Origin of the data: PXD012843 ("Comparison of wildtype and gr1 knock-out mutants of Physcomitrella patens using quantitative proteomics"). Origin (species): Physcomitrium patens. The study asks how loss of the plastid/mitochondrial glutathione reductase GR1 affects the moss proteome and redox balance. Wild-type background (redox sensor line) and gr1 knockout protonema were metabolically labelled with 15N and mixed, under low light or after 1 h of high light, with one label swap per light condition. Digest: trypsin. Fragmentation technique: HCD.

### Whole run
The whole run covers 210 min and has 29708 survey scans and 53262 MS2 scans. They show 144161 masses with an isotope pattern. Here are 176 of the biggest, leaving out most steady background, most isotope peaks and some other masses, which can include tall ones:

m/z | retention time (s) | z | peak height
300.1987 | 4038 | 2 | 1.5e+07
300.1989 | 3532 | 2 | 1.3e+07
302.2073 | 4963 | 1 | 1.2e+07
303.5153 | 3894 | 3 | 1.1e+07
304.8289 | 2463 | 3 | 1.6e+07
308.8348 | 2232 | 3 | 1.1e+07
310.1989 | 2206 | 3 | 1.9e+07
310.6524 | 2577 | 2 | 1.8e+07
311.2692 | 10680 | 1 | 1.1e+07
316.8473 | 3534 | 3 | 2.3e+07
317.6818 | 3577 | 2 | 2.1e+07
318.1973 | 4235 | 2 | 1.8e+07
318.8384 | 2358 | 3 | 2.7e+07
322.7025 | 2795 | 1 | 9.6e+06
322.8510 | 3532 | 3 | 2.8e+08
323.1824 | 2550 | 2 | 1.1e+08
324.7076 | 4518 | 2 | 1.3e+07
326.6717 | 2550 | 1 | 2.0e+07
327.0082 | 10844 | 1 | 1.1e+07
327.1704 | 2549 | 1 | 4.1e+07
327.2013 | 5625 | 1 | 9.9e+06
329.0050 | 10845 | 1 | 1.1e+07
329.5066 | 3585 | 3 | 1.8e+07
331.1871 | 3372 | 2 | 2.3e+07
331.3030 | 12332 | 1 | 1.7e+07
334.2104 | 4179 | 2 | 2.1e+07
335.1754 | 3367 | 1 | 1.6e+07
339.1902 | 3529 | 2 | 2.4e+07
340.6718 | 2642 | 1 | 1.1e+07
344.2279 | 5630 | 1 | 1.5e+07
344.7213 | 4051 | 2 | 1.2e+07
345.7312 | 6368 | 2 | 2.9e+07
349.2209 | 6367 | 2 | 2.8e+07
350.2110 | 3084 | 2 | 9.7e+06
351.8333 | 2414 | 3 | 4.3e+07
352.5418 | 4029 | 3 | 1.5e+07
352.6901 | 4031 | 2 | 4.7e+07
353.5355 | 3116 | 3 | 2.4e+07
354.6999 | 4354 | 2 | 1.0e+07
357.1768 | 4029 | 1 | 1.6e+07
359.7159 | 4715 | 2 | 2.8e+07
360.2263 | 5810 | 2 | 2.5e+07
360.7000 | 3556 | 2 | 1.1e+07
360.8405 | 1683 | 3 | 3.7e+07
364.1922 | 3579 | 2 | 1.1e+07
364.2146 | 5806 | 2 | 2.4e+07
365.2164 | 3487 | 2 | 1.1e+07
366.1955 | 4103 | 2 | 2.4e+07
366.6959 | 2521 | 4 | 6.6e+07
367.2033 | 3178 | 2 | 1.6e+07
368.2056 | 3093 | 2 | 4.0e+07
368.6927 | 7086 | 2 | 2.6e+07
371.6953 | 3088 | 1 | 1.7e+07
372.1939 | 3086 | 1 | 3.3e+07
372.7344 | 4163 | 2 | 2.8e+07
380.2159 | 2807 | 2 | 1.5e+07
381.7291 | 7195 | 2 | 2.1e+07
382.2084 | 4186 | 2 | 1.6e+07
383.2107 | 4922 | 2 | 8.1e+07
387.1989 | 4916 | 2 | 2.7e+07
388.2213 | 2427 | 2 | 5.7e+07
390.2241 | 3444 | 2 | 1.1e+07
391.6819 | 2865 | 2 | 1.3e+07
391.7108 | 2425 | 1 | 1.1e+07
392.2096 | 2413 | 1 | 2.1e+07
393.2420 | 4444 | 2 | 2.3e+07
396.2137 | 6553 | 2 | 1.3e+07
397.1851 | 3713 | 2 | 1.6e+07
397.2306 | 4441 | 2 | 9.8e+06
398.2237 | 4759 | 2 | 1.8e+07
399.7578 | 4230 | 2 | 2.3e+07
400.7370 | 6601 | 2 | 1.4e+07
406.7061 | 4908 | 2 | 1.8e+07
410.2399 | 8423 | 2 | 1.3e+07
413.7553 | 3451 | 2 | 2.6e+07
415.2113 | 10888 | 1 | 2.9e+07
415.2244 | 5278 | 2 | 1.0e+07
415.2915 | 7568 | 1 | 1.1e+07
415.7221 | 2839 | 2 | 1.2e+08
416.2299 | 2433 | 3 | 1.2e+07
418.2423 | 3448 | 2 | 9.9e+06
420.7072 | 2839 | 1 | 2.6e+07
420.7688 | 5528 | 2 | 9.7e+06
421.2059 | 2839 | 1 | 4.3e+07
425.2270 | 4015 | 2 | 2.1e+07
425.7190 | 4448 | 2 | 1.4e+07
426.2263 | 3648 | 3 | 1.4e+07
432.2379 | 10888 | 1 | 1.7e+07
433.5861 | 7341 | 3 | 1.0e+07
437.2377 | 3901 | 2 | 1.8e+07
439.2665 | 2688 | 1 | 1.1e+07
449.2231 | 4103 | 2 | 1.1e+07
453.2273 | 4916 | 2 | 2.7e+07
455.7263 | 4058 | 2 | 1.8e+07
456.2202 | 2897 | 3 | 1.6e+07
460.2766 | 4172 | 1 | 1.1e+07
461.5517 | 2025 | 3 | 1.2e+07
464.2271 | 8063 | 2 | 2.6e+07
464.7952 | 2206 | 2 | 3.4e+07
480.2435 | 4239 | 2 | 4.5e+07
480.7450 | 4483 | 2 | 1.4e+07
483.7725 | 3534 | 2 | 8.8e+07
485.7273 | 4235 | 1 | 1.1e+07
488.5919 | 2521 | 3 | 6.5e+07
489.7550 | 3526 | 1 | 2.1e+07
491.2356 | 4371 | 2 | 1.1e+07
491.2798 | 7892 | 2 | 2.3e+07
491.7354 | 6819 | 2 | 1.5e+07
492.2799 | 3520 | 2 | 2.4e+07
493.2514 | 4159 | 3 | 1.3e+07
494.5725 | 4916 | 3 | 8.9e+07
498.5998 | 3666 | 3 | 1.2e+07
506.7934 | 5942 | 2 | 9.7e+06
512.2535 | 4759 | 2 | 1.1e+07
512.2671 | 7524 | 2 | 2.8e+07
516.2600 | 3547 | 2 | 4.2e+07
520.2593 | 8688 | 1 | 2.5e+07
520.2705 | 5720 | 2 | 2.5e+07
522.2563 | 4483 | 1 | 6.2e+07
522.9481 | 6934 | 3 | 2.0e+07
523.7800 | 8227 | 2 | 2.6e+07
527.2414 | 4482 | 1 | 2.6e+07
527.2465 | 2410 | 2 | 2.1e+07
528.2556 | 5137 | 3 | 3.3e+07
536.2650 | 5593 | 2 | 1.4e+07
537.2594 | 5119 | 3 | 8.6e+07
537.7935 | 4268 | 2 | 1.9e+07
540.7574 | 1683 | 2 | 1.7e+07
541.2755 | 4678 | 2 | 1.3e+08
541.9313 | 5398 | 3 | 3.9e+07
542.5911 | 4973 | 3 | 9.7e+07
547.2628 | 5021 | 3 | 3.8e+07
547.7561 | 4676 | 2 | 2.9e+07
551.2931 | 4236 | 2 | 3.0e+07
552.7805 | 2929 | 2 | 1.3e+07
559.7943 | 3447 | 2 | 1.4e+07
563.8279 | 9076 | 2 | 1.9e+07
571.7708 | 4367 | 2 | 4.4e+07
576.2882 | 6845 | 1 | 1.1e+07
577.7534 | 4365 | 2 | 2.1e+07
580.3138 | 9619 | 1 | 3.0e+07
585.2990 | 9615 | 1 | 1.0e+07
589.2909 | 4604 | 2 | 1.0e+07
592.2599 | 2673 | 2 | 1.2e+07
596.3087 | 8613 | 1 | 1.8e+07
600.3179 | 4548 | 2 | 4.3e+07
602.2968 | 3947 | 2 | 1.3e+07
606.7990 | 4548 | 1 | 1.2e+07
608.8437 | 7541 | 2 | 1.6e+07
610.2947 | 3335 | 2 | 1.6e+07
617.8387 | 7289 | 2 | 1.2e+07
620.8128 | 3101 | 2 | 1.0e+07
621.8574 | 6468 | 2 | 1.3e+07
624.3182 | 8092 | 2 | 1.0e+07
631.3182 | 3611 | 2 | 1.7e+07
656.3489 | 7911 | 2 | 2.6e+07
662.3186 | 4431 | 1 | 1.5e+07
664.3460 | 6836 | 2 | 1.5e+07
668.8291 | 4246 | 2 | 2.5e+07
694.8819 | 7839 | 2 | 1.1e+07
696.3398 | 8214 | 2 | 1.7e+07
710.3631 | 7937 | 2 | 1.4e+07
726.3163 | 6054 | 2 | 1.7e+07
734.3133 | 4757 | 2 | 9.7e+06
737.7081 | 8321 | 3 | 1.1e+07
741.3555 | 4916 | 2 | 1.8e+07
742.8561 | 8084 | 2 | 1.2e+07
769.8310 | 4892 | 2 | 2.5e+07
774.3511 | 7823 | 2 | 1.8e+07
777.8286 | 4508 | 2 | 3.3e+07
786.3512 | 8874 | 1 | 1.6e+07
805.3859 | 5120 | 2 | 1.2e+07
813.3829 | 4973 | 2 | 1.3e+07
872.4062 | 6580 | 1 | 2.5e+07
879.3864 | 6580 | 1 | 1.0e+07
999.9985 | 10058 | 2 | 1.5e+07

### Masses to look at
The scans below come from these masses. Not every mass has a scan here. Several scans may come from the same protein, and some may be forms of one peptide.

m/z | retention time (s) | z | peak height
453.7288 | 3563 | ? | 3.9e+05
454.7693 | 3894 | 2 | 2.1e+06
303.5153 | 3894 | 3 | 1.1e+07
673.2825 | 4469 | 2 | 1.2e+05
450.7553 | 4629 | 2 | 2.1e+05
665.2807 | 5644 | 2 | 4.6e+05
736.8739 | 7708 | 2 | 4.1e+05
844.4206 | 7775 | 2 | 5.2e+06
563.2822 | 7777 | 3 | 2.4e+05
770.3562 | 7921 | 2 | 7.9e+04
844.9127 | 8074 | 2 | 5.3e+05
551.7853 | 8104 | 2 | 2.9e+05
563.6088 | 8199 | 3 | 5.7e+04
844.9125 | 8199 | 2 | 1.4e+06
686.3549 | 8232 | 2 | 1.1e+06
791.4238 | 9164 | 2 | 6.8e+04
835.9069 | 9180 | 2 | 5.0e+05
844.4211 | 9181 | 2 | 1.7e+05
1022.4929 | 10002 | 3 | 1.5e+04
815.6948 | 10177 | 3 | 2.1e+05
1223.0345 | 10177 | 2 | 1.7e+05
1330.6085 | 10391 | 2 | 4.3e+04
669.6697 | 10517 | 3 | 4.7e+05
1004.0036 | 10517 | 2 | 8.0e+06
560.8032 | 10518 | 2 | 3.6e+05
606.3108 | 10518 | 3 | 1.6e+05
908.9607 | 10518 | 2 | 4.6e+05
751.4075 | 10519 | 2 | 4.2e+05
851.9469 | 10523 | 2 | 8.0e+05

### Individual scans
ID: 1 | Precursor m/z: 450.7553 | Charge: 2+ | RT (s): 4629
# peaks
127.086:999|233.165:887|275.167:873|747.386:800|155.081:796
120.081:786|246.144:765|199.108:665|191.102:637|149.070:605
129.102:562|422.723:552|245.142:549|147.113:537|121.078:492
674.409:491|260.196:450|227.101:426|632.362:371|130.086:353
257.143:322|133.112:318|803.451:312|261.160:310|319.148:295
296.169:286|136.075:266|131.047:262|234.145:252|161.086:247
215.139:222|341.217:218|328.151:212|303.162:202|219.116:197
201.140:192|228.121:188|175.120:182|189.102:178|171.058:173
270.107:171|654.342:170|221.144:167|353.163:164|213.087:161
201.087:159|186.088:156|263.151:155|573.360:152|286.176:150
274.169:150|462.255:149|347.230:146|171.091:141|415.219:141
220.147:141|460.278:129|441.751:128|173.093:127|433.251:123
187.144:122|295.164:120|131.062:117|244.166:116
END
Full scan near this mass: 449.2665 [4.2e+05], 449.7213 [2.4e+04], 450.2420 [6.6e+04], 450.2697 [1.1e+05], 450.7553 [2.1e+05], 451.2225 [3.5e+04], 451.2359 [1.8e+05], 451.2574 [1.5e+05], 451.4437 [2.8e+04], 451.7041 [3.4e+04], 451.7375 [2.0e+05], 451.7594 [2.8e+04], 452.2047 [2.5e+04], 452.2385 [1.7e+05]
Annotated peaks:
m/z 129.102: y1-H2O
m/z 130.086: y1-NH3
m/z 147.113: y1
m/z 199.108: a2
m/z 227.101: b2
m/z 260.196: y2
m/z 328.151: b3
m/z 441.751: parent-H2O++
m/z 460.278: y4
m/z 573.360: y5
m/z 674.409: y6
m/z 803.451: y7
Proposed sequence: PETLAELK (confidence 99%)

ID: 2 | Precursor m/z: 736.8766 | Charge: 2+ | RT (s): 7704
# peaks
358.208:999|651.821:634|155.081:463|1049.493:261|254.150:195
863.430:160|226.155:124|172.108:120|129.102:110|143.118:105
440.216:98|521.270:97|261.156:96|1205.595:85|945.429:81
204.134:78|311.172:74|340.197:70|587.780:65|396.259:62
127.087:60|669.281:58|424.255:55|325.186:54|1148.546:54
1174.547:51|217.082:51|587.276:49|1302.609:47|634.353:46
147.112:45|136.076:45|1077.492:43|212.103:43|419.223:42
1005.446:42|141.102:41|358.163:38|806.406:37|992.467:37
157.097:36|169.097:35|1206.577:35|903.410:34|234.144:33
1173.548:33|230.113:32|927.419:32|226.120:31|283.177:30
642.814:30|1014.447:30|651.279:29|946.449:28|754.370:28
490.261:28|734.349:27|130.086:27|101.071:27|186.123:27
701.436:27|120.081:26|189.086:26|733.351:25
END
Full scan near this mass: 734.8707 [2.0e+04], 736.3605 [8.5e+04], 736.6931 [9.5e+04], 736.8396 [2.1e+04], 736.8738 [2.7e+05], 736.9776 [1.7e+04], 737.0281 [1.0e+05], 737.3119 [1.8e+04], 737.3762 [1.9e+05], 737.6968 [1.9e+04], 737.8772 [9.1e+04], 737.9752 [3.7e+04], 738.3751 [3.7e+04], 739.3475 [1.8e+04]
Annotated peaks:
m/z 127.087: internal PG-CO
m/z 129.102: y1-H2O
m/z 130.086: y1-NH3
m/z 136.076: imm(Y)
m/z 143.118: a2
m/z 147.112: y1
m/z 155.081: internal PG
m/z 157.097: internal GV
m/z 186.123: y2-H2O
m/z 204.134: y2
m/z 212.103: internal PGG
m/z 254.150: internal PGV
m/z 261.156: y3
m/z 311.172: internal PGVG
m/z 325.186: b4
m/z 340.197: y4-H2O
m/z 358.208: y4
m/z 396.259: a5
m/z 424.255: b5
m/z 440.216: internal PGVGE
m/z 521.270: y5
m/z 634.353: y6
m/z 642.814: y14-H2O++
m/z 651.821: y14++
m/z 806.406: y8
m/z 863.430: y9
m/z 992.467: y10
m/z 1049.493: y11
m/z 1148.546: y12
m/z 1205.595: y13
m/z 1302.609: y14
Proposed sequence: GLPGVGEGGDLYPGGK (confidence 99%)

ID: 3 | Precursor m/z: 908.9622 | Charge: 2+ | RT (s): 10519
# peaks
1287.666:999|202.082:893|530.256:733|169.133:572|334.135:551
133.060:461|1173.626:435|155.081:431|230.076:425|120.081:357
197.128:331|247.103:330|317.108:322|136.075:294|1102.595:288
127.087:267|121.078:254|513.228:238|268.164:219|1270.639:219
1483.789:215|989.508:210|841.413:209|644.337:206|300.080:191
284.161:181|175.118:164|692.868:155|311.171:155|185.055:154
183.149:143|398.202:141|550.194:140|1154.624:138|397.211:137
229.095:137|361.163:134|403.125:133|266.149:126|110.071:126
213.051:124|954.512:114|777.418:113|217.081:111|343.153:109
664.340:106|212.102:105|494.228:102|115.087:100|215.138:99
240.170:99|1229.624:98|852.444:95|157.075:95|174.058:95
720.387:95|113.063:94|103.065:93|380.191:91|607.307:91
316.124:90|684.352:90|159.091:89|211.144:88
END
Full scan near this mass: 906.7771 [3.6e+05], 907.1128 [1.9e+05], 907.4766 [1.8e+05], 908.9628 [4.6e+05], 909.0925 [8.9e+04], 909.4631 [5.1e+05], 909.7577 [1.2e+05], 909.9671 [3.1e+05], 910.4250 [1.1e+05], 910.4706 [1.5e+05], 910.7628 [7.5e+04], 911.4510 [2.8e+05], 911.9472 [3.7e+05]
Annotated peaks:
m/z 110.071: imm(H)
m/z 127.087: a2
m/z 133.060: y1
m/z 155.081: b2
m/z 169.133: internal PV-CO
m/z 183.149: internal PL-CO
m/z 197.128: internal PV
m/z 202.082: internal SN
m/z 211.144: internal PL
m/z 212.102: internal NP
m/z 229.095: y2-H2O
m/z 230.076: y2-NH3
m/z 240.170: a3
m/z 247.103: y2
m/z 266.149: internal PVS-H2O
m/z 268.164: b3
m/z 284.161: internal PVS
m/z 311.171: internal NPV
m/z 316.124: y3-H2O
m/z 317.108: y3-NH3
m/z 334.135: y3
m/z 397.211: b4
m/z 398.202: internal NPVS
m/z 494.228: b5-NH3
m/z 513.228: y5-NH3
m/z 530.256: y5
m/z 607.307: b6-NH3
m/z 644.337: b12++
m/z 684.352: b13-NH3++
m/z 692.868: b13++
m/z 720.387: b7-NH3
m/z 852.444: b8
m/z 989.508: b9
m/z 1102.595: b10
m/z 1173.626: b11
m/z 1270.639: b12-NH3
m/z 1287.666: b12
m/z 1483.789: b14
Proposed sequence: GPLENLLDHLANPVSNN (confidence 99%)

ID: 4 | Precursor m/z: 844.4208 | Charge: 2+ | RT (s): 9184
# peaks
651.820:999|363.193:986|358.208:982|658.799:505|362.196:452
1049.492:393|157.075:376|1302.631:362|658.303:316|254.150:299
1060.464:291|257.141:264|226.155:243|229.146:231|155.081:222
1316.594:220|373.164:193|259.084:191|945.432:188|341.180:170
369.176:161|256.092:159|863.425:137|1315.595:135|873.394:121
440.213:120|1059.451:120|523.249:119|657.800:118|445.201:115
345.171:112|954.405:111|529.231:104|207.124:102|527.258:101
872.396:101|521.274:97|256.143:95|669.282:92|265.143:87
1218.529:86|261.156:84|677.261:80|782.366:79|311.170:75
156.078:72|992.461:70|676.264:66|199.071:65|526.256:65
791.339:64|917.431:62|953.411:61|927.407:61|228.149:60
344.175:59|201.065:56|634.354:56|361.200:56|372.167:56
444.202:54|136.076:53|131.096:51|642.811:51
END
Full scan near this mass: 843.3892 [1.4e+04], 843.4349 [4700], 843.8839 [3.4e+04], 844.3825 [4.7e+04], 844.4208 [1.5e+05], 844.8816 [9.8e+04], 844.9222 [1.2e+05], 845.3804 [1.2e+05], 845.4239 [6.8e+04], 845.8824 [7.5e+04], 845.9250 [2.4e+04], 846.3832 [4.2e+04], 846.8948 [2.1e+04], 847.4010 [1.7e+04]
Relative to scan 2, this peptide measures about 215.09 Da heavier. Recurring here: scan 2's y4, y5, y6, y9, y10, y11, y14 and y14++.
Annotated peaks:
m/z 136.076: imm(Y)
m/z 199.071: b2-NH3
m/z 254.150: internal PGV
m/z 256.092: b3-NH3
m/z 261.156: y3
m/z 311.170: internal PGVG
m/z 341.180: y4-NH3
m/z 358.208: y4
m/z 369.176: b4-NH3
m/z 440.213: internal PGVGE
m/z 521.274: y5
m/z 523.249: b6-NH3
m/z 634.354: y6
m/z 642.811: y14-H2O++
m/z 651.820: y14++
m/z 863.425: y9
m/z 992.461: y10
m/z 1049.492: y11
m/z 1302.631: y14
Proposed sequence: TNGLPGVGEGGDLYPGGK (confidence 90%)

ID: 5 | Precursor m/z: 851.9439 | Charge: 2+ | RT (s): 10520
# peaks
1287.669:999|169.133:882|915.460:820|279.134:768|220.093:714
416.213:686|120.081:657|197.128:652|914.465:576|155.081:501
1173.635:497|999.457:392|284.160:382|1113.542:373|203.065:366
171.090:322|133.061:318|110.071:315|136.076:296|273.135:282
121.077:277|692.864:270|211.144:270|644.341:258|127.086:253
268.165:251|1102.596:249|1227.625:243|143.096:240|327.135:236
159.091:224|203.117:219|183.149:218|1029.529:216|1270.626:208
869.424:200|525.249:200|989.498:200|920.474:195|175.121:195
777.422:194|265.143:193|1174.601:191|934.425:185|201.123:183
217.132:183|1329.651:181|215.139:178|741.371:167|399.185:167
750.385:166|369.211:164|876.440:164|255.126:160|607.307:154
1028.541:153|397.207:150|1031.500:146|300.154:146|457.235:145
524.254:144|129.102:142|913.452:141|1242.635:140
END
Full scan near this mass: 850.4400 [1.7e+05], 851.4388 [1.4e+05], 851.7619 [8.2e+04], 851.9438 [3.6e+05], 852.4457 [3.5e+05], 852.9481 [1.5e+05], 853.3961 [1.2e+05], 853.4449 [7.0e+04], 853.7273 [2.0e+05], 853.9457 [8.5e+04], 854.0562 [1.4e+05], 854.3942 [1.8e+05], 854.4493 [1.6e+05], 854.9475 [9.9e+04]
Against scan 3, this peptide measures about 114.04 Da lighter. Shared peaks include that scan's b4, b9, b10, b11, b12, b12++, b13++ and y1. Moved by the same mass: that scan's y3 to 220.093 (y2 here), y5 to 416.213 (y4 here).
Annotated peaks:
m/z 110.071: imm(H)
m/z 127.086: a2
m/z 133.061: y1
m/z 155.081: b2
m/z 203.065: y2-NH3
m/z 220.093: y2
m/z 268.165: b3
m/z 284.160: internal PVS
m/z 369.211: a4
m/z 397.207: b4
m/z 399.185: y4-NH3
m/z 416.213: y4
m/z 607.307: b6-NH3
m/z 644.341: b12++
m/z 692.864: b13++
m/z 989.498: b9
m/z 1102.596: b10
m/z 1173.635: b11
m/z 1287.669: b12
Proposed sequence: GPLENLLDHLANPVSN (confidence 99%)

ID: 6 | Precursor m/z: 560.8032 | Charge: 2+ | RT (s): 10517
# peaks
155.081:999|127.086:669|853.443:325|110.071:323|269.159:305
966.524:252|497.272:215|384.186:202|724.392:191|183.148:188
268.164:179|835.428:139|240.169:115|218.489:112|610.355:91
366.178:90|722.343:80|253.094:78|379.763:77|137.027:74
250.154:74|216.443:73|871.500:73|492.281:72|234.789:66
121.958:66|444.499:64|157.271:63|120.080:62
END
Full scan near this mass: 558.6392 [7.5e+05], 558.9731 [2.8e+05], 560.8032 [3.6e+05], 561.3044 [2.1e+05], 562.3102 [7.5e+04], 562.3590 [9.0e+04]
Annotated peaks:
m/z 110.071: imm(H)
m/z 127.086: a2
m/z 155.081: b2
m/z 240.169: a3
m/z 250.154: b3-H2O
m/z 253.094: internal DH
m/z 268.164: b3
m/z 269.159: y2
m/z 366.178: y3-H2O
m/z 384.186: y3
m/z 497.272: y4
m/z 610.355: y5
m/z 724.392: y6
m/z 835.428: b8-NH3
m/z 853.443: y7
m/z 966.524: y8
Proposed sequence: GPLENLLDHL (confidence 99%)

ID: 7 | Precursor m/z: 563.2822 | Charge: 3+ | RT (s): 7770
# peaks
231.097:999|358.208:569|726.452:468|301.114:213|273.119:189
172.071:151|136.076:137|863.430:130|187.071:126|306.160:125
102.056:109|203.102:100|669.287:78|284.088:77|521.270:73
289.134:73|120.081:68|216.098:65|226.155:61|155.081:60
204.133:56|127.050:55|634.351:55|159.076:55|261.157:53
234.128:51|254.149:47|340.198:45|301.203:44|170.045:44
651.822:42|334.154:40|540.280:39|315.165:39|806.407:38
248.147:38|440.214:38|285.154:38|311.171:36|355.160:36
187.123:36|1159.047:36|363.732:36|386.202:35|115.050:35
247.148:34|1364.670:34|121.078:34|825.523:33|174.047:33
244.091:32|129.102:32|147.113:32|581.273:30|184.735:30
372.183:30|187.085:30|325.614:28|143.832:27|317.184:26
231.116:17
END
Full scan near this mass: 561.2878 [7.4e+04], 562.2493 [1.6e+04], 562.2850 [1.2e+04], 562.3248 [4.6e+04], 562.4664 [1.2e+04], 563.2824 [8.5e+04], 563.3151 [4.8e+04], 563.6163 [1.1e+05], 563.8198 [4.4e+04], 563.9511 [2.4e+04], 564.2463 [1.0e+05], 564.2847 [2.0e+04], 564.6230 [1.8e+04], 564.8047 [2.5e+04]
Same neutral mass as scan 4, in a different charge state, but 24 min earlier. Shared peaks include that scan's y3, y4, y5, y6, y9 and y14++.
Annotated peaks:
m/z 102.056: imm(E)
m/z 129.102: y1-H2O
m/z 136.076: imm(Y)
m/z 147.113: y1
m/z 204.133: y2
m/z 216.098: b2
m/z 244.091: internal GEG
m/z 254.149: internal PGV
m/z 261.157: y3
m/z 273.119: b3
m/z 285.154: internal NGL
m/z 301.114: internal GEGG
m/z 311.171: internal PGVG
m/z 340.198: y4-H2O
m/z 358.208: y4
m/z 386.202: b4
m/z 440.214: internal PGVGE
m/z 521.270: y5
m/z 540.280: b6
m/z 634.351: y6
m/z 651.822: y14++
m/z 806.407: y8
m/z 863.430: y9
Proposed sequence: TNGLPGVGEGGDLYPGGK (confidence 99%)

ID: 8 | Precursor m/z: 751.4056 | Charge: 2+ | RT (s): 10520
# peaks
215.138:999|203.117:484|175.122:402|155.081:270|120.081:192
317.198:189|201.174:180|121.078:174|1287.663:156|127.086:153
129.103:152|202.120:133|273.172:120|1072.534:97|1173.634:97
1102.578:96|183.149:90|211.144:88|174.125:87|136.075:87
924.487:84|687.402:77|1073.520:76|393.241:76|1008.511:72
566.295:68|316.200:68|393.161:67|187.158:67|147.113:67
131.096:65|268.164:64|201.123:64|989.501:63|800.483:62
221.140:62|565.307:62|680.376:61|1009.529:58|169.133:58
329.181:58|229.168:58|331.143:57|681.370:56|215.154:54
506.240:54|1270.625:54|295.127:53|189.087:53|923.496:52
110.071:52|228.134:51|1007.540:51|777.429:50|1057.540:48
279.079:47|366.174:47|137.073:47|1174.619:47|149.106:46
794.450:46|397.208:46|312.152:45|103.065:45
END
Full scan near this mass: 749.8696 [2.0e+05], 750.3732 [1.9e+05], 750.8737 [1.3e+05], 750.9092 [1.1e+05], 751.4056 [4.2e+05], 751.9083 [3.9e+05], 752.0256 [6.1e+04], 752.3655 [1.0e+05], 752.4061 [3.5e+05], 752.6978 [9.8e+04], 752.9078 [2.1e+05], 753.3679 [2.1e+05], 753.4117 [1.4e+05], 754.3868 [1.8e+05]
Relative to scan 5, the neutral mass is about 201.08 Da lighter. The peaks in common include that scan's b2, b3, b4, b9, b10 and b12. Moved by the same mass: scan 5's y4 to 215.138 (y2 here).
Annotated peaks:
m/z 110.071: imm(H)
m/z 127.086: a2
m/z 137.073: b2-H2O
m/z 155.081: b2
m/z 215.138: y2
m/z 268.164: b3
m/z 312.152: y3-NH3
m/z 329.181: y3
m/z 366.174: internal LDH
m/z 397.208: b4
m/z 989.501: b9
m/z 1102.578: b10
m/z 1287.663: b12
Proposed sequence: GPLENLLDHLANPV (confidence 99%)

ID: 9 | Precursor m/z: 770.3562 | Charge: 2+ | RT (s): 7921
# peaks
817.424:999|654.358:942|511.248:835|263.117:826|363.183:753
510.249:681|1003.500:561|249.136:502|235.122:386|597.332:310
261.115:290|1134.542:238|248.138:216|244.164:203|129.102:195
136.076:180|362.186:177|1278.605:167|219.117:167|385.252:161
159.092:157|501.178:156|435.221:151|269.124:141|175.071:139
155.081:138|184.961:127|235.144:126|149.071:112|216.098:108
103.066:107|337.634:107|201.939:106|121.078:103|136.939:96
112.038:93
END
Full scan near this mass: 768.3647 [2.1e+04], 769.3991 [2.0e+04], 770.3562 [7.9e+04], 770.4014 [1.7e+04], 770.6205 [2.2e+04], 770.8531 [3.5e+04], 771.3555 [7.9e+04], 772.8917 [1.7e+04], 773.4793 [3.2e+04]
Annotated peaks:
m/z 136.076: imm(Y)
m/z 159.092: imm(W)
m/z 175.071: b2
m/z 385.252: y3
m/z 597.332: y5
m/z 654.358: y6
m/z 817.424: y7
m/z 1003.500: y8
m/z 1134.542: y9
m/z 1278.605: y11
Proposed sequence: SSSGSMWYGPDRPL (confidence 90%)

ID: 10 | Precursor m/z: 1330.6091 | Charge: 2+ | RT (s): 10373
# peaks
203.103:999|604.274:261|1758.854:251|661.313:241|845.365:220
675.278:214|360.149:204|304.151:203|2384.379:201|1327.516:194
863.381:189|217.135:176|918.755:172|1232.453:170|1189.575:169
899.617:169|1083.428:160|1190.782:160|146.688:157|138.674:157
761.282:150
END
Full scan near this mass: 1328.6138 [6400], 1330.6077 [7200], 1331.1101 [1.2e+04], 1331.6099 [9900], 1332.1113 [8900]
Annotated peaks:
m/z 203.103: y2
m/z 304.151: y3
m/z 360.149: internal SGNT
m/z 845.365: y9-H2O
m/z 863.381: y9
m/z 1327.516: b12
m/z 1758.854: y17
Proposed sequence: SSSGSM[Oxidation]WYGPDRPLFLGPFSGNTPS (confidence 60%); other (confidence 40%)

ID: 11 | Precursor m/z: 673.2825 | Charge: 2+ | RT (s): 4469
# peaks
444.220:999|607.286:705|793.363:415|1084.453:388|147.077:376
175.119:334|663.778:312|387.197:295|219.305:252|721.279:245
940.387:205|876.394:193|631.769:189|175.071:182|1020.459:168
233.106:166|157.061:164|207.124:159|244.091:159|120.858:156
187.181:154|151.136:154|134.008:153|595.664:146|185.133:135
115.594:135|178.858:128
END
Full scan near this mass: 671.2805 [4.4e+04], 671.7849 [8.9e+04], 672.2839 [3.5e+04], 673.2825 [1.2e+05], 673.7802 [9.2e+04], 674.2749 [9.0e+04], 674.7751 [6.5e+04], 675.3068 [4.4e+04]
Relative to scan 9, this peptide measures about 194.15 Da lighter. Shared peaks include scan 9's b2. Moved by the same mass: that scan's y9 to 940.387 (y7 here), y11 to 1084.453 (y9 here).
Annotated peaks:
m/z 147.077: a2
m/z 157.061: b2-H2O
m/z 175.071: b2
m/z 175.119: y1
m/z 244.091: b3-H2O
m/z 387.197: y3
m/z 444.220: y4
m/z 607.286: y5
m/z 793.363: y6
m/z 876.394: y7-CH4SO
m/z 940.387: y7
m/z 1020.459: y9-CH4SO
m/z 1084.453: y9
Proposed sequence: SSSGSM[Oxidation]WYGPDR (confidence 99%)

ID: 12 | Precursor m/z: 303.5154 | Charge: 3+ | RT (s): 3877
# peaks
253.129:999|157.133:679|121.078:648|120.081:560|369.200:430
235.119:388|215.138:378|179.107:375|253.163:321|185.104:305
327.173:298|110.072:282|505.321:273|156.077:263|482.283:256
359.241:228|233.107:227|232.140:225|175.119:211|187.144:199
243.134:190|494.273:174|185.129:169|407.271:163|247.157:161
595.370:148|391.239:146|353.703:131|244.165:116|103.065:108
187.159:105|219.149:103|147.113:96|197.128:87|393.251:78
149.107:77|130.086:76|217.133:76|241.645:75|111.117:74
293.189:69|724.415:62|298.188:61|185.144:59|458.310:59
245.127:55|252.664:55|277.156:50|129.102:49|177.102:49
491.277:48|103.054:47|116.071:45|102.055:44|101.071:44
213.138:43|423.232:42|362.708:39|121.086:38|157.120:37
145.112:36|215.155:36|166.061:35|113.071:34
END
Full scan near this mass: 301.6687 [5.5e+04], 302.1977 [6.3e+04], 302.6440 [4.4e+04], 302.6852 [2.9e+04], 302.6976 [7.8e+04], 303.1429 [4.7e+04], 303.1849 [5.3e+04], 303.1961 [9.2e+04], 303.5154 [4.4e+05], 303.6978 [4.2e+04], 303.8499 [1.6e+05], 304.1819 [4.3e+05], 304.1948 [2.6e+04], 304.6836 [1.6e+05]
Annotated peaks:
m/z 102.055: imm(E)
m/z 110.072: imm(H)
m/z 157.133: a2
m/z 175.119: y1
m/z 185.104: y3++
m/z 185.129: b2
m/z 232.140: y2
m/z 241.645: y4++
m/z 298.188: y5++
m/z 353.703: y6-H2O++
m/z 362.708: y6++
m/z 369.200: y3
m/z 482.283: y4
m/z 595.370: y5
m/z 724.415: y6
Proposed sequence: ALELIHGR (confidence 99%)

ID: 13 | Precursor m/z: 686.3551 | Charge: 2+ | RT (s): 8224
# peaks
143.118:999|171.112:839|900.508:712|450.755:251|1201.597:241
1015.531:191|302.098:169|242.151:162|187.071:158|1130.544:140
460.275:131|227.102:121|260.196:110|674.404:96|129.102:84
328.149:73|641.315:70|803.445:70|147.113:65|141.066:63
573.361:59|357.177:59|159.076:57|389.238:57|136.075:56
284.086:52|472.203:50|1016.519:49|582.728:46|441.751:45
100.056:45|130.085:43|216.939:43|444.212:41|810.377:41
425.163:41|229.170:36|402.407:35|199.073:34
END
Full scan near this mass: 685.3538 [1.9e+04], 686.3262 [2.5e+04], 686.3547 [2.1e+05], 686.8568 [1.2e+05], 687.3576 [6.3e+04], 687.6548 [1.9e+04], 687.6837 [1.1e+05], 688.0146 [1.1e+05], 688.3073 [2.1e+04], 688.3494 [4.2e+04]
Relative to scan 1, this peptide measures about 471.20 Da heavier. The peaks in common include scan 1's y1, y2, y4, y5, y6 and y7.
Annotated peaks:
m/z 129.102: y1-H2O
m/z 130.085: y1-NH3
m/z 143.118: a2
m/z 147.113: y1
m/z 159.076: internal AD-CO
m/z 171.112: b2
m/z 187.071: internal AD
m/z 227.102: internal PE
m/z 242.151: b3
m/z 260.196: y2
m/z 302.098: internal ADD
m/z 328.149: internal PET
m/z 357.177: b4
m/z 389.238: y3
m/z 441.751: y8-H2O++
m/z 444.212: a5
m/z 450.755: y8++
m/z 460.275: y4
m/z 472.203: b5
m/z 573.361: y5
m/z 641.315: internal PETLAE
m/z 674.404: y6
m/z 803.445: y7
m/z 900.508: y8
m/z 1015.531: y9
m/z 1130.544: y10
m/z 1201.597: y11
Proposed sequence: GLADDPETLAELK (confidence 99%)

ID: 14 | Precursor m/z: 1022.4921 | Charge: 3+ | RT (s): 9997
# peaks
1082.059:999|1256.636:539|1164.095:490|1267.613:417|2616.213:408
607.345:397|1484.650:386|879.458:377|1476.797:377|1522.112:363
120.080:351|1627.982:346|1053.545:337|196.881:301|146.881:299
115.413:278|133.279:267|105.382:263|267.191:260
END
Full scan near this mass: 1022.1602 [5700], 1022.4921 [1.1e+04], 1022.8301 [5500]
Annotated peaks:
m/z 120.080: imm(F)
m/z 607.345: y5
m/z 879.458: y8
m/z 1053.545: y19++
m/z 1082.059: y20++
m/z 1256.636: y22++
m/z 1267.613: y12
Proposed sequence: SSSGSM[Oxidation]WYGPDRPLFLGPFSGNTPSYLK picked at isotope +1 (confidence 60%); other (confidence 40%)

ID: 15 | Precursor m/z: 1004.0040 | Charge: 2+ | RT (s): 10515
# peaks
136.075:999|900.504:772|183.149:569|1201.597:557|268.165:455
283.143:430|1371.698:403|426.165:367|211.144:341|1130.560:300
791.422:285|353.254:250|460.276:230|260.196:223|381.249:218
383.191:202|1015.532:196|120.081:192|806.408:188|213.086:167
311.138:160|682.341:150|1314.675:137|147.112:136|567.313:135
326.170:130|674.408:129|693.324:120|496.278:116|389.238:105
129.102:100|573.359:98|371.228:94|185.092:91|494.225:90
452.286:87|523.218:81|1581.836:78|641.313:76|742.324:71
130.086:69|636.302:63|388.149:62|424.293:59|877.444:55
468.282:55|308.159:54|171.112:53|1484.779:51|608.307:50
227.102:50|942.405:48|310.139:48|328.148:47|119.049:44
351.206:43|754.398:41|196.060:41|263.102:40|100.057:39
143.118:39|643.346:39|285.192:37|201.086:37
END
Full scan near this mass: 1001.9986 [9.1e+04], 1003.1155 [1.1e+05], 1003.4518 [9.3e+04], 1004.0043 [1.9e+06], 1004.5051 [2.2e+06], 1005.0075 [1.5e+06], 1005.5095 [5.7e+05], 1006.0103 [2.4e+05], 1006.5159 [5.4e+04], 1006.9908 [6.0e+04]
Relative to scan 13, the neutral mass is about 635.30 Da heavier. The peaks in common include that scan's y3, y4, y5, y6, y8, y9, y10 and y11. Moved by the same mass: that scan's b2 to 806.408 (b7 here), b3 to 877.444 (b8 here).
Annotated peaks:
m/z 120.081: imm(F)
m/z 129.102: y1-H2O
m/z 130.086: y1-NH3
m/z 136.075: imm(Y)
m/z 143.118: internal LG-CO
m/z 147.112: y1
m/z 171.112: internal LG
m/z 183.149: internal PL-CO
m/z 185.092: internal DP-CO
m/z 201.086: internal AE
m/z 211.144: internal PL
m/z 213.086: internal DP
m/z 227.102: internal PE
m/z 260.196: y2
m/z 263.102: internal FD
m/z 268.165: internal PLG
m/z 283.143: a2
m/z 310.139: internal PET-H2O
m/z 311.138: b2
m/z 326.170: internal DPL
m/z 328.148: internal PET
m/z 371.228: y3-H2O
m/z 381.249: internal PLGL
m/z 383.191: internal DPLG
m/z 389.238: y3
m/z 426.165: b3
m/z 452.286: internal PLGLA
m/z 460.276: y4
m/z 523.218: b4
m/z 567.313: internal PLGLAD
m/z 573.359: y5
m/z 608.307: a5
m/z 636.302: b5
m/z 641.313: internal PETLAE
m/z 674.408: y6
m/z 693.324: b6
m/z 791.422: y15++
m/z 806.408: b7
m/z 877.444: b8
m/z 900.504: y8
m/z 1015.532: y9
m/z 1130.560: y10
m/z 1201.597: y11
m/z 1314.675: y12
m/z 1371.698: y13
m/z 1484.779: y14
m/z 1581.836: y15
Proposed sequence: YFDPLGLADDPETLAELK (confidence 99%)

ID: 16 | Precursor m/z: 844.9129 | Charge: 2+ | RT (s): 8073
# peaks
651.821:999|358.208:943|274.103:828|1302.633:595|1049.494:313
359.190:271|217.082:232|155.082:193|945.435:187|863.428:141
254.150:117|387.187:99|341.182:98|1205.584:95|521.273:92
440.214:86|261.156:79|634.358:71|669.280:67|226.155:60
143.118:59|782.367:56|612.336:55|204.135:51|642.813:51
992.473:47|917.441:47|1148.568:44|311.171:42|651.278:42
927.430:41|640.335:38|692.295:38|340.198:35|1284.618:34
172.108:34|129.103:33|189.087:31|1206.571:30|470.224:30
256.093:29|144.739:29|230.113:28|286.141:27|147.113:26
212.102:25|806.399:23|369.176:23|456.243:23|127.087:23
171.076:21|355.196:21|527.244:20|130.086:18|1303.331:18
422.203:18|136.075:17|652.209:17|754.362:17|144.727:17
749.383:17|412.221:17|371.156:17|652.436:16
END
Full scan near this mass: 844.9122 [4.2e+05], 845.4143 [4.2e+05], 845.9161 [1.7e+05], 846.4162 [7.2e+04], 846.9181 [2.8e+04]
Against scan 4, the neutral mass is about 0.98 Da heavier. The peaks in common include scan 4's y4, y5, y6, y9, y10, y11, y14 and y14++.
Annotated peaks:
m/z 127.087: internal PG-CO
m/z 129.103: y1-H2O
m/z 130.086: y1-NH3
m/z 136.075: imm(Y)
m/z 147.113: y1
m/z 155.082: internal PG
m/z 189.087: a2
m/z 204.135: y2
m/z 212.102: internal PGG
m/z 217.082: b2
m/z 254.150: internal PGV
m/z 256.093: b3-H2O
m/z 261.156: y3
m/z 274.103: b3
m/z 286.141: internal N[Deamidated]GL
m/z 311.171: internal PGVG
m/z 340.198: y4-H2O
m/z 341.182: y4-NH3
m/z 358.208: y4
m/z 359.190: a4
m/z 369.176: b4-H2O
m/z 387.187: b4
m/z 440.214: internal PGVGE
m/z 521.273: y5
m/z 612.336: a7
m/z 634.358: y6
m/z 640.335: b7
m/z 642.813: y14-H2O++
m/z 651.821: y14++
m/z 749.383: y7
m/z 806.399: y8
m/z 863.428: y9
m/z 992.473: y10
m/z 1049.494: y11
m/z 1148.568: y12
m/z 1205.584: y13
m/z 1284.618: y14-H2O
m/z 1302.633: y14
Proposed sequence: TN[Deamidated]GLPGVGEGGDLYPGGK (confidence 98%)

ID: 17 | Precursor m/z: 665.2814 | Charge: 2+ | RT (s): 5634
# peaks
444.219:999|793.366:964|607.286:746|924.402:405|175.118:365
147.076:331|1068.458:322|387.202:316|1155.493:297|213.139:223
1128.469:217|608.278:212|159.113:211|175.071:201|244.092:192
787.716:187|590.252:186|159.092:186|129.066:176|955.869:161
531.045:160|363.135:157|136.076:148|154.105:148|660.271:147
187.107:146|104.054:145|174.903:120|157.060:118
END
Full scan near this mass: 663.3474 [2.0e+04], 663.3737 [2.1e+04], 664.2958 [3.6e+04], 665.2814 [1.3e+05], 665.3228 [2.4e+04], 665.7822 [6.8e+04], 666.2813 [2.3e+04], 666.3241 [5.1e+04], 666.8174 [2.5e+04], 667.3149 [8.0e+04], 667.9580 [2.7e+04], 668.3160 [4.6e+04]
Against scan 11, the neutral mass is about 16.00 Da lighter. The peaks in common include that scan's b2, y1, y3, y4, y5 and y6. Moved by the same mass: that scan's y7 to 924.402, y9 to 1068.458.
Annotated peaks:
m/z 104.054: imm(M)
m/z 136.076: imm(Y)
m/z 147.076: a2
m/z 157.060: b2-H2O
m/z 159.092: imm(W)
m/z 175.071: b2
m/z 175.118: y1
m/z 244.092: b3-H2O
m/z 363.135: internal SGSM
m/z 387.202: y3
m/z 444.219: y4
m/z 590.252: y5-NH3
m/z 607.286: y5
m/z 793.366: y6
m/z 924.402: y7
m/z 1068.458: y9
m/z 1155.493: y10
Proposed sequence: SSSGSMWYGPDR (confidence 99%)

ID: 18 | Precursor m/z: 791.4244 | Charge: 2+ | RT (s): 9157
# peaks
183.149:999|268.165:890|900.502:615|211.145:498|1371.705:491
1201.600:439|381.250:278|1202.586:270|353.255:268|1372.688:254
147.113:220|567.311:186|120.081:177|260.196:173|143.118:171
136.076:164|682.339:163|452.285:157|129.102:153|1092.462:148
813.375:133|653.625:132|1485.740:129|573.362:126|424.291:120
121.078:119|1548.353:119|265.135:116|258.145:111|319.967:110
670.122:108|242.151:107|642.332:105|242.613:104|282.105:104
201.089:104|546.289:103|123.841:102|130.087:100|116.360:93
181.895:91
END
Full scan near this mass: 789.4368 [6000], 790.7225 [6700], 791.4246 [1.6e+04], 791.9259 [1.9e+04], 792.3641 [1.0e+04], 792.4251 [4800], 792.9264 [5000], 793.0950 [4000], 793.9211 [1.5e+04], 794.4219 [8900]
Compared with scan 13, this peptide measures about 210.14 Da heavier. Recurring here: that scan's y1, y2, y5, y8 and y11. Shifted by that mass: scan 13's b2 to 381.250 (b4 here), b3 to 452.285 (b5 here), b4 to 567.311 (b6 here), b5 to 682.339 (b7 here).
Annotated peaks:
m/z 129.102: y1-H2O
m/z 130.087: y1-NH3
m/z 147.113: y1
m/z 183.149: a2
m/z 211.145: b2
m/z 242.151: internal GLA
m/z 260.196: y2
m/z 268.165: b3
m/z 353.255: a4
m/z 381.250: b4
m/z 424.291: a5
m/z 452.285: b5
m/z 567.311: b6
m/z 573.362: y5
m/z 682.339: b7
m/z 900.502: y8
m/z 1201.600: y11
m/z 1371.705: y13
Proposed sequence: PLGLADDPETLAELK (confidence 99%)

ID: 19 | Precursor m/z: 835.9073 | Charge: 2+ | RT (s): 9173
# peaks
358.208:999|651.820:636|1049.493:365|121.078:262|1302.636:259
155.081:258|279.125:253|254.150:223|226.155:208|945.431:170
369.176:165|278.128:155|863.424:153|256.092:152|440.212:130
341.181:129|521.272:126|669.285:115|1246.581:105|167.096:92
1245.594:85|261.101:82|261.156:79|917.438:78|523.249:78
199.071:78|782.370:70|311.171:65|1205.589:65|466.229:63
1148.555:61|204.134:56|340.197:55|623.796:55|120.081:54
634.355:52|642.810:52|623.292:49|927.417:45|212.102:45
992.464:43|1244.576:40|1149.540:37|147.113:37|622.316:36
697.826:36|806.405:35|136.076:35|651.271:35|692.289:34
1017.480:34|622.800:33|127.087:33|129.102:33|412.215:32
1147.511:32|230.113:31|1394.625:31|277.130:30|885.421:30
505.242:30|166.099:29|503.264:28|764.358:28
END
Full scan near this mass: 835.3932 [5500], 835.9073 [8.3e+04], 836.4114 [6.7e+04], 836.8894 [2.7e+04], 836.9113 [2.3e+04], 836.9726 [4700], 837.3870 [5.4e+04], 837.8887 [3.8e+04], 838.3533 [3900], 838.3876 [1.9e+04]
Compared with scan 7, the neutral mass is about 17.02 Da lighter. Recurring here: that scan's y2, y3, y4, y5, y6, y8, y9 and y14++. Shifted by that mass: scan 7's b2 to 199.071, b3 to 256.092, b4 to 369.176, b6 to 523.249.
Annotated peaks:
m/z 127.087: internal PG-CO
m/z 129.102: y1-H2O
m/z 136.076: imm(Y)
m/z 147.113: y1
m/z 155.081: internal PG
m/z 199.071: b2
m/z 204.134: y2
m/z 212.102: internal PGG
m/z 254.150: internal PGV
m/z 256.092: b3
m/z 261.156: y3
m/z 311.171: internal PGVG
m/z 340.197: y4-H2O
m/z 341.181: y4-NH3
m/z 358.208: y4
m/z 369.176: b4
m/z 440.212: internal PGVGE
m/z 466.229: b5
m/z 505.242: b6-H2O
m/z 521.272: y5
m/z 523.249: b6
m/z 622.316: b7
m/z 634.355: y6
m/z 642.810: y14-H2O++
m/z 651.820: y14++
m/z 806.405: y8
m/z 863.424: y9
m/z 992.464: y10
m/z 1049.493: y11
m/z 1148.555: y12
m/z 1205.589: y13
m/z 1302.636: y14
Proposed sequence: TN[Ammonia-loss]GLPGVGEGGDLYPGGK (confidence 75%); other (confidence 25%)

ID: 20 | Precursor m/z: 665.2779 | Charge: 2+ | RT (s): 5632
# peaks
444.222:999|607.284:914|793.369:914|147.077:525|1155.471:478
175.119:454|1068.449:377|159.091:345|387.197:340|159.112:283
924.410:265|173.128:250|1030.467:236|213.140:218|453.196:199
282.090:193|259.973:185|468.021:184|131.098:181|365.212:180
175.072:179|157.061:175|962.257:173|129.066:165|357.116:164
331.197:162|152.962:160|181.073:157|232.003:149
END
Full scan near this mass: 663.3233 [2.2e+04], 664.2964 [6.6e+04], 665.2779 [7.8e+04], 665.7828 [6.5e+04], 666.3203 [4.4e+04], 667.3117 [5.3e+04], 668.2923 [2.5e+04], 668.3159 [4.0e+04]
Same precursor as scan 17 and at about the same time. Shared peaks include that scan's y1, y3, y4, y5, y6, y7, y9 and y10.
Annotated peaks:
m/z 147.077: a2
m/z 157.061: b2-H2O
m/z 159.091: imm(W)
m/z 175.072: b2
m/z 175.119: y1
m/z 387.197: y3
m/z 444.222: y4
m/z 607.284: y5
m/z 793.369: y6
m/z 924.410: y7
m/z 1068.449: y9
m/z 1155.471: y10
Proposed sequence: SSSGSMWYGPDR (confidence 99%)

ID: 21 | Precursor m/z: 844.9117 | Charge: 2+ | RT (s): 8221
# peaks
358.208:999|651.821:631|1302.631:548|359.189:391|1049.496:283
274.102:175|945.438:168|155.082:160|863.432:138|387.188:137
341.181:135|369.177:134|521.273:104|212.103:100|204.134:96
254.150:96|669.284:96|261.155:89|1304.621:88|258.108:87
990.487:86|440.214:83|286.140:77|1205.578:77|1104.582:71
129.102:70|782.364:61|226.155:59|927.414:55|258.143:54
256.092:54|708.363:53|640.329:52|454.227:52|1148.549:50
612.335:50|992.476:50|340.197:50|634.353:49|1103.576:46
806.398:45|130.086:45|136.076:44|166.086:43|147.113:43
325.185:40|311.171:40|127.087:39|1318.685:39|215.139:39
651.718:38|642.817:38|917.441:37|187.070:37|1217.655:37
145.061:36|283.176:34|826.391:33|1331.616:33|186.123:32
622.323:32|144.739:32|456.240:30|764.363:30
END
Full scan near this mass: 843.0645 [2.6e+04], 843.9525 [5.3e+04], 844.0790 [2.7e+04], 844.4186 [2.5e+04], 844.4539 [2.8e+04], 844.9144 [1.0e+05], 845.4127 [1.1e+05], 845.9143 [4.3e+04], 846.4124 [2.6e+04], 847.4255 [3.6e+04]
The same precursor as scan 16, but 2 min later. Recurring here: that scan's y8, y9, y10, y11, y12, y13, y14 and y14++.
Annotated peaks:
m/z 127.087: internal PG-CO
m/z 129.102: y1-H2O
m/z 130.086: y1-NH3
m/z 136.076: imm(Y)
m/z 147.113: y1
m/z 155.082: internal PG
m/z 186.123: y2-H2O
m/z 187.070: internal GE
m/z 204.134: y2
m/z 212.103: internal PGG
m/z 254.150: internal PGV
m/z 256.092: b3-H2O
m/z 261.155: y3
m/z 274.102: b3
m/z 286.140: internal N[Deamidated]GL
m/z 311.171: internal PGVG
m/z 325.185: internal GLPG
m/z 340.197: y4-H2O
m/z 341.181: y4-NH3
m/z 358.208: y4
m/z 359.189: a4
m/z 369.177: b4-H2O
m/z 387.188: b4
m/z 440.214: internal PGVGE
m/z 521.273: y5
m/z 612.335: a7
m/z 622.323: b7-H2O
m/z 634.353: y6
m/z 640.329: b7
m/z 642.817: y14-H2O++
m/z 651.821: y14++
m/z 708.363: y15++
m/z 806.398: y8
m/z 826.391: b9
m/z 863.432: y9
m/z 992.476: y10
m/z 1049.496: y11
m/z 1148.549: y12
m/z 1205.578: y13
m/z 1302.631: y14
m/z 1331.616: b14
Proposed sequence: TN[Deamidated]GLPGVGEGGDLYPGGK (confidence 98%)

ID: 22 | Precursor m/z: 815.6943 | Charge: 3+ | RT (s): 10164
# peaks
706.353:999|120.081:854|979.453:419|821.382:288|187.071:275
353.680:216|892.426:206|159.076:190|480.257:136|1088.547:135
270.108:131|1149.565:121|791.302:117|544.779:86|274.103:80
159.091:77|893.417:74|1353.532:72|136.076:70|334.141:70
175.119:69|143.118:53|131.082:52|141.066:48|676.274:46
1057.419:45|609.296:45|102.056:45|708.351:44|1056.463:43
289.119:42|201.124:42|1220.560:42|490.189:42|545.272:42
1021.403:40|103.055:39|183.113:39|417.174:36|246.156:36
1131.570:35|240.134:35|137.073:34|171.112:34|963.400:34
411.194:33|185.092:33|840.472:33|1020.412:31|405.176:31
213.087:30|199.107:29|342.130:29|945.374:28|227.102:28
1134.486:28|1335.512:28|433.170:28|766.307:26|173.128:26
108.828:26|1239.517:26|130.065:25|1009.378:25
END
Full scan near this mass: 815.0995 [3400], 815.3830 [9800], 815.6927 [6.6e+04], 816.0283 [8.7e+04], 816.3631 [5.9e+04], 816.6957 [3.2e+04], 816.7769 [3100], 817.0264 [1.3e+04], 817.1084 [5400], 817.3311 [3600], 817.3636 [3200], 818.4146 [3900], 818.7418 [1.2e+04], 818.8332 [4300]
Annotated peaks:
m/z 102.056: imm(E)
m/z 120.081: imm(F)
m/z 136.076: imm(Y)
m/z 143.118: internal GL-CO
m/z 159.076: a2
m/z 159.091: imm(W)
m/z 171.112: internal GL
m/z 173.128: internal LS-CO
m/z 175.119: y1
m/z 183.113: internal LS-H2O
m/z 185.092: internal DP-CO
m/z 187.071: b2
m/z 199.107: internal PE-CO
m/z 201.124: internal LS
m/z 213.087: internal DP
m/z 227.102: internal PE
m/z 246.156: y2
m/z 270.108: internal PGD
m/z 274.103: internal SAD
m/z 334.141: b3
m/z 342.130: internal DPE
m/z 353.680: y6++
m/z 411.194: y7++
m/z 433.170: internal PGDY
m/z 480.257: y4
m/z 609.296: y5
m/z 676.274: internal PGDYGW
m/z 706.353: y6
m/z 766.307: b7
m/z 821.382: y7
m/z 892.426: y8
m/z 979.453: y9
m/z 1056.463: y20++
m/z 1149.565: y11
m/z 1335.512: b13-H2O
m/z 1353.532: b13
Proposed sequence: GEFPGDYGWDTAGLSADPESFAR (confidence 99%)

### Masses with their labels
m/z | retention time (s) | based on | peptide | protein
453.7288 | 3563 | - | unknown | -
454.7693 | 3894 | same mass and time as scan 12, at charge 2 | ALELIHGR | Chlorophyll a-b binding protein, chloroplastic (A0A2K1IZ77)
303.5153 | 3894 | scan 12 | ALELIHGR | Chlorophyll a-b binding protein, chloroplastic (A0A2K1IZ77)
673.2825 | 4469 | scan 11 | SSSGSM[Oxidation]WYGPDR | Chlorophyll a-b binding protein, chloroplastic (A0A2K1IZ77)
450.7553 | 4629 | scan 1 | PETLAELK | Chlorophyll a-b binding protein, chloroplastic (A0A2K1IZ77)
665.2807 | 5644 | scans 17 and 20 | SSSGSMWYGPDR | Chlorophyll a-b binding protein, chloroplastic (A0A2K1IZ77)
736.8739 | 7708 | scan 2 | GLPGVGEGGDLYPGGK | Chlorophyll a-b binding protein, chloroplastic (A0A2K1IZ77)
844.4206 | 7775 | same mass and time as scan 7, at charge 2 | TNGLPGVGEGGDLYPGGK | Chlorophyll a-b binding protein, chloroplastic (A0A2K1IZ77)
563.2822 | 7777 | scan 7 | TNGLPGVGEGGDLYPGGK | Chlorophyll a-b binding protein, chloroplastic (A0A2K1IZ77)
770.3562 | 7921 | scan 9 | SSSGSMWYGPDRPL | Chlorophyll a-b binding protein, chloroplastic (A0A2K1IZ77)
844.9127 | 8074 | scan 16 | TN[Deamidated]GLPGVGEGGDLYPGGK | Chlorophyll a-b binding protein, chloroplastic (A0A2K1IZ77)
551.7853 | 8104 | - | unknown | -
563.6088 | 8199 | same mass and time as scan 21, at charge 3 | TN[Deamidated]GLPGVGEGGDLYPGGK | Chlorophyll a-b binding protein, chloroplastic (A0A2K1IZ77)
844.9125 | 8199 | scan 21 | TN[Deamidated]GLPGVGEGGDLYPGGK | Chlorophyll a-b binding protein, chloroplastic (A0A2K1IZ77)
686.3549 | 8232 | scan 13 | GLADDPETLAELK | Chlorophyll a-b binding protein, chloroplastic (A0A2K1IZ77)
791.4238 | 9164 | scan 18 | PLGLADDPETLAELK | Chlorophyll a-b binding protein, chloroplastic (A0A2K1IZ77)
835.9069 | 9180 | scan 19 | TN[Ammonia-loss]GLPGVGEGGDLYPGGK (uncertain) | Chlorophyll a-b binding protein, chloroplastic (A0A2K1IZ77), if the peptide is right
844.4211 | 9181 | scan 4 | TNGLPGVGEGGDLYPGGK | Chlorophyll a-b binding protein, chloroplastic (A0A2K1IZ77)
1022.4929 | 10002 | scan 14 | SSSGSM[Oxidation]WYGPDRPLFLGPFSGNTPSYLK picked at isotope +1 (uncertain) | Chlorophyll a-b binding protein, chloroplastic (A0A2K1IZ77), if the peptide is right
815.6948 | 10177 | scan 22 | GEFPGDYGWDTAGLSADPESFAR | Chlorophyll a-b binding protein, chloroplastic (A0A2K1IZ77)
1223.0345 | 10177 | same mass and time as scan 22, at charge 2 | GEFPGDYGWDTAGLSADPESFAR | Chlorophyll a-b binding protein, chloroplastic (A0A2K1IZ77)
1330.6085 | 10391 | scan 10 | SSSGSM[Oxidation]WYGPDRPLFLGPFSGNTPS (uncertain) | Chlorophyll a-b binding protein, chloroplastic (A0A2K1IZ77), if the peptide is right
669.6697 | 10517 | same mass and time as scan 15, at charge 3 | YFDPLGLADDPETLAELK | Chlorophyll a-b binding protein, chloroplastic (A0A2K1IZ77)
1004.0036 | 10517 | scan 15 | YFDPLGLADDPETLAELK | Chlorophyll a-b binding protein, chloroplastic (A0A2K1IZ77)
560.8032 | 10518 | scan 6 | GPLENLLDHL | Chlorophyll a-b binding protein, chloroplastic (A0A2K1IZ77)
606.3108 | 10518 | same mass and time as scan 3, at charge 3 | GPLENLLDHLANPVSNN | Chlorophyll a-b binding protein, chloroplastic (A0A2K1IZ77)
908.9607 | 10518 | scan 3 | GPLENLLDHLANPVSNN | Chlorophyll a-b binding protein, chloroplastic (A0A2K1IZ77)
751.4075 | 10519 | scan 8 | GPLENLLDHLANPV | Chlorophyll a-b binding protein, chloroplastic (A0A2K1IZ77)
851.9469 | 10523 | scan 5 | GPLENLLDHLANPVSN | Chlorophyll a-b binding protein, chloroplastic (A0A2K1IZ77)

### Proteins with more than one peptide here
- Scans 1, 2, 3, 4, 5, 6, 7, 8, 9, 11, 12, 13, 15, 16, 17, 18, 20, 21 and 22: 14 peptides of Chlorophyll a-b binding protein, chloroplastic (LOC112296073, A0A2K1IZ77). These scans cover residues 84-97, 112-134, 137-144, 218-253 and 280-296 of its 308 residues. Scans 10, 14 and 19 may belong here too.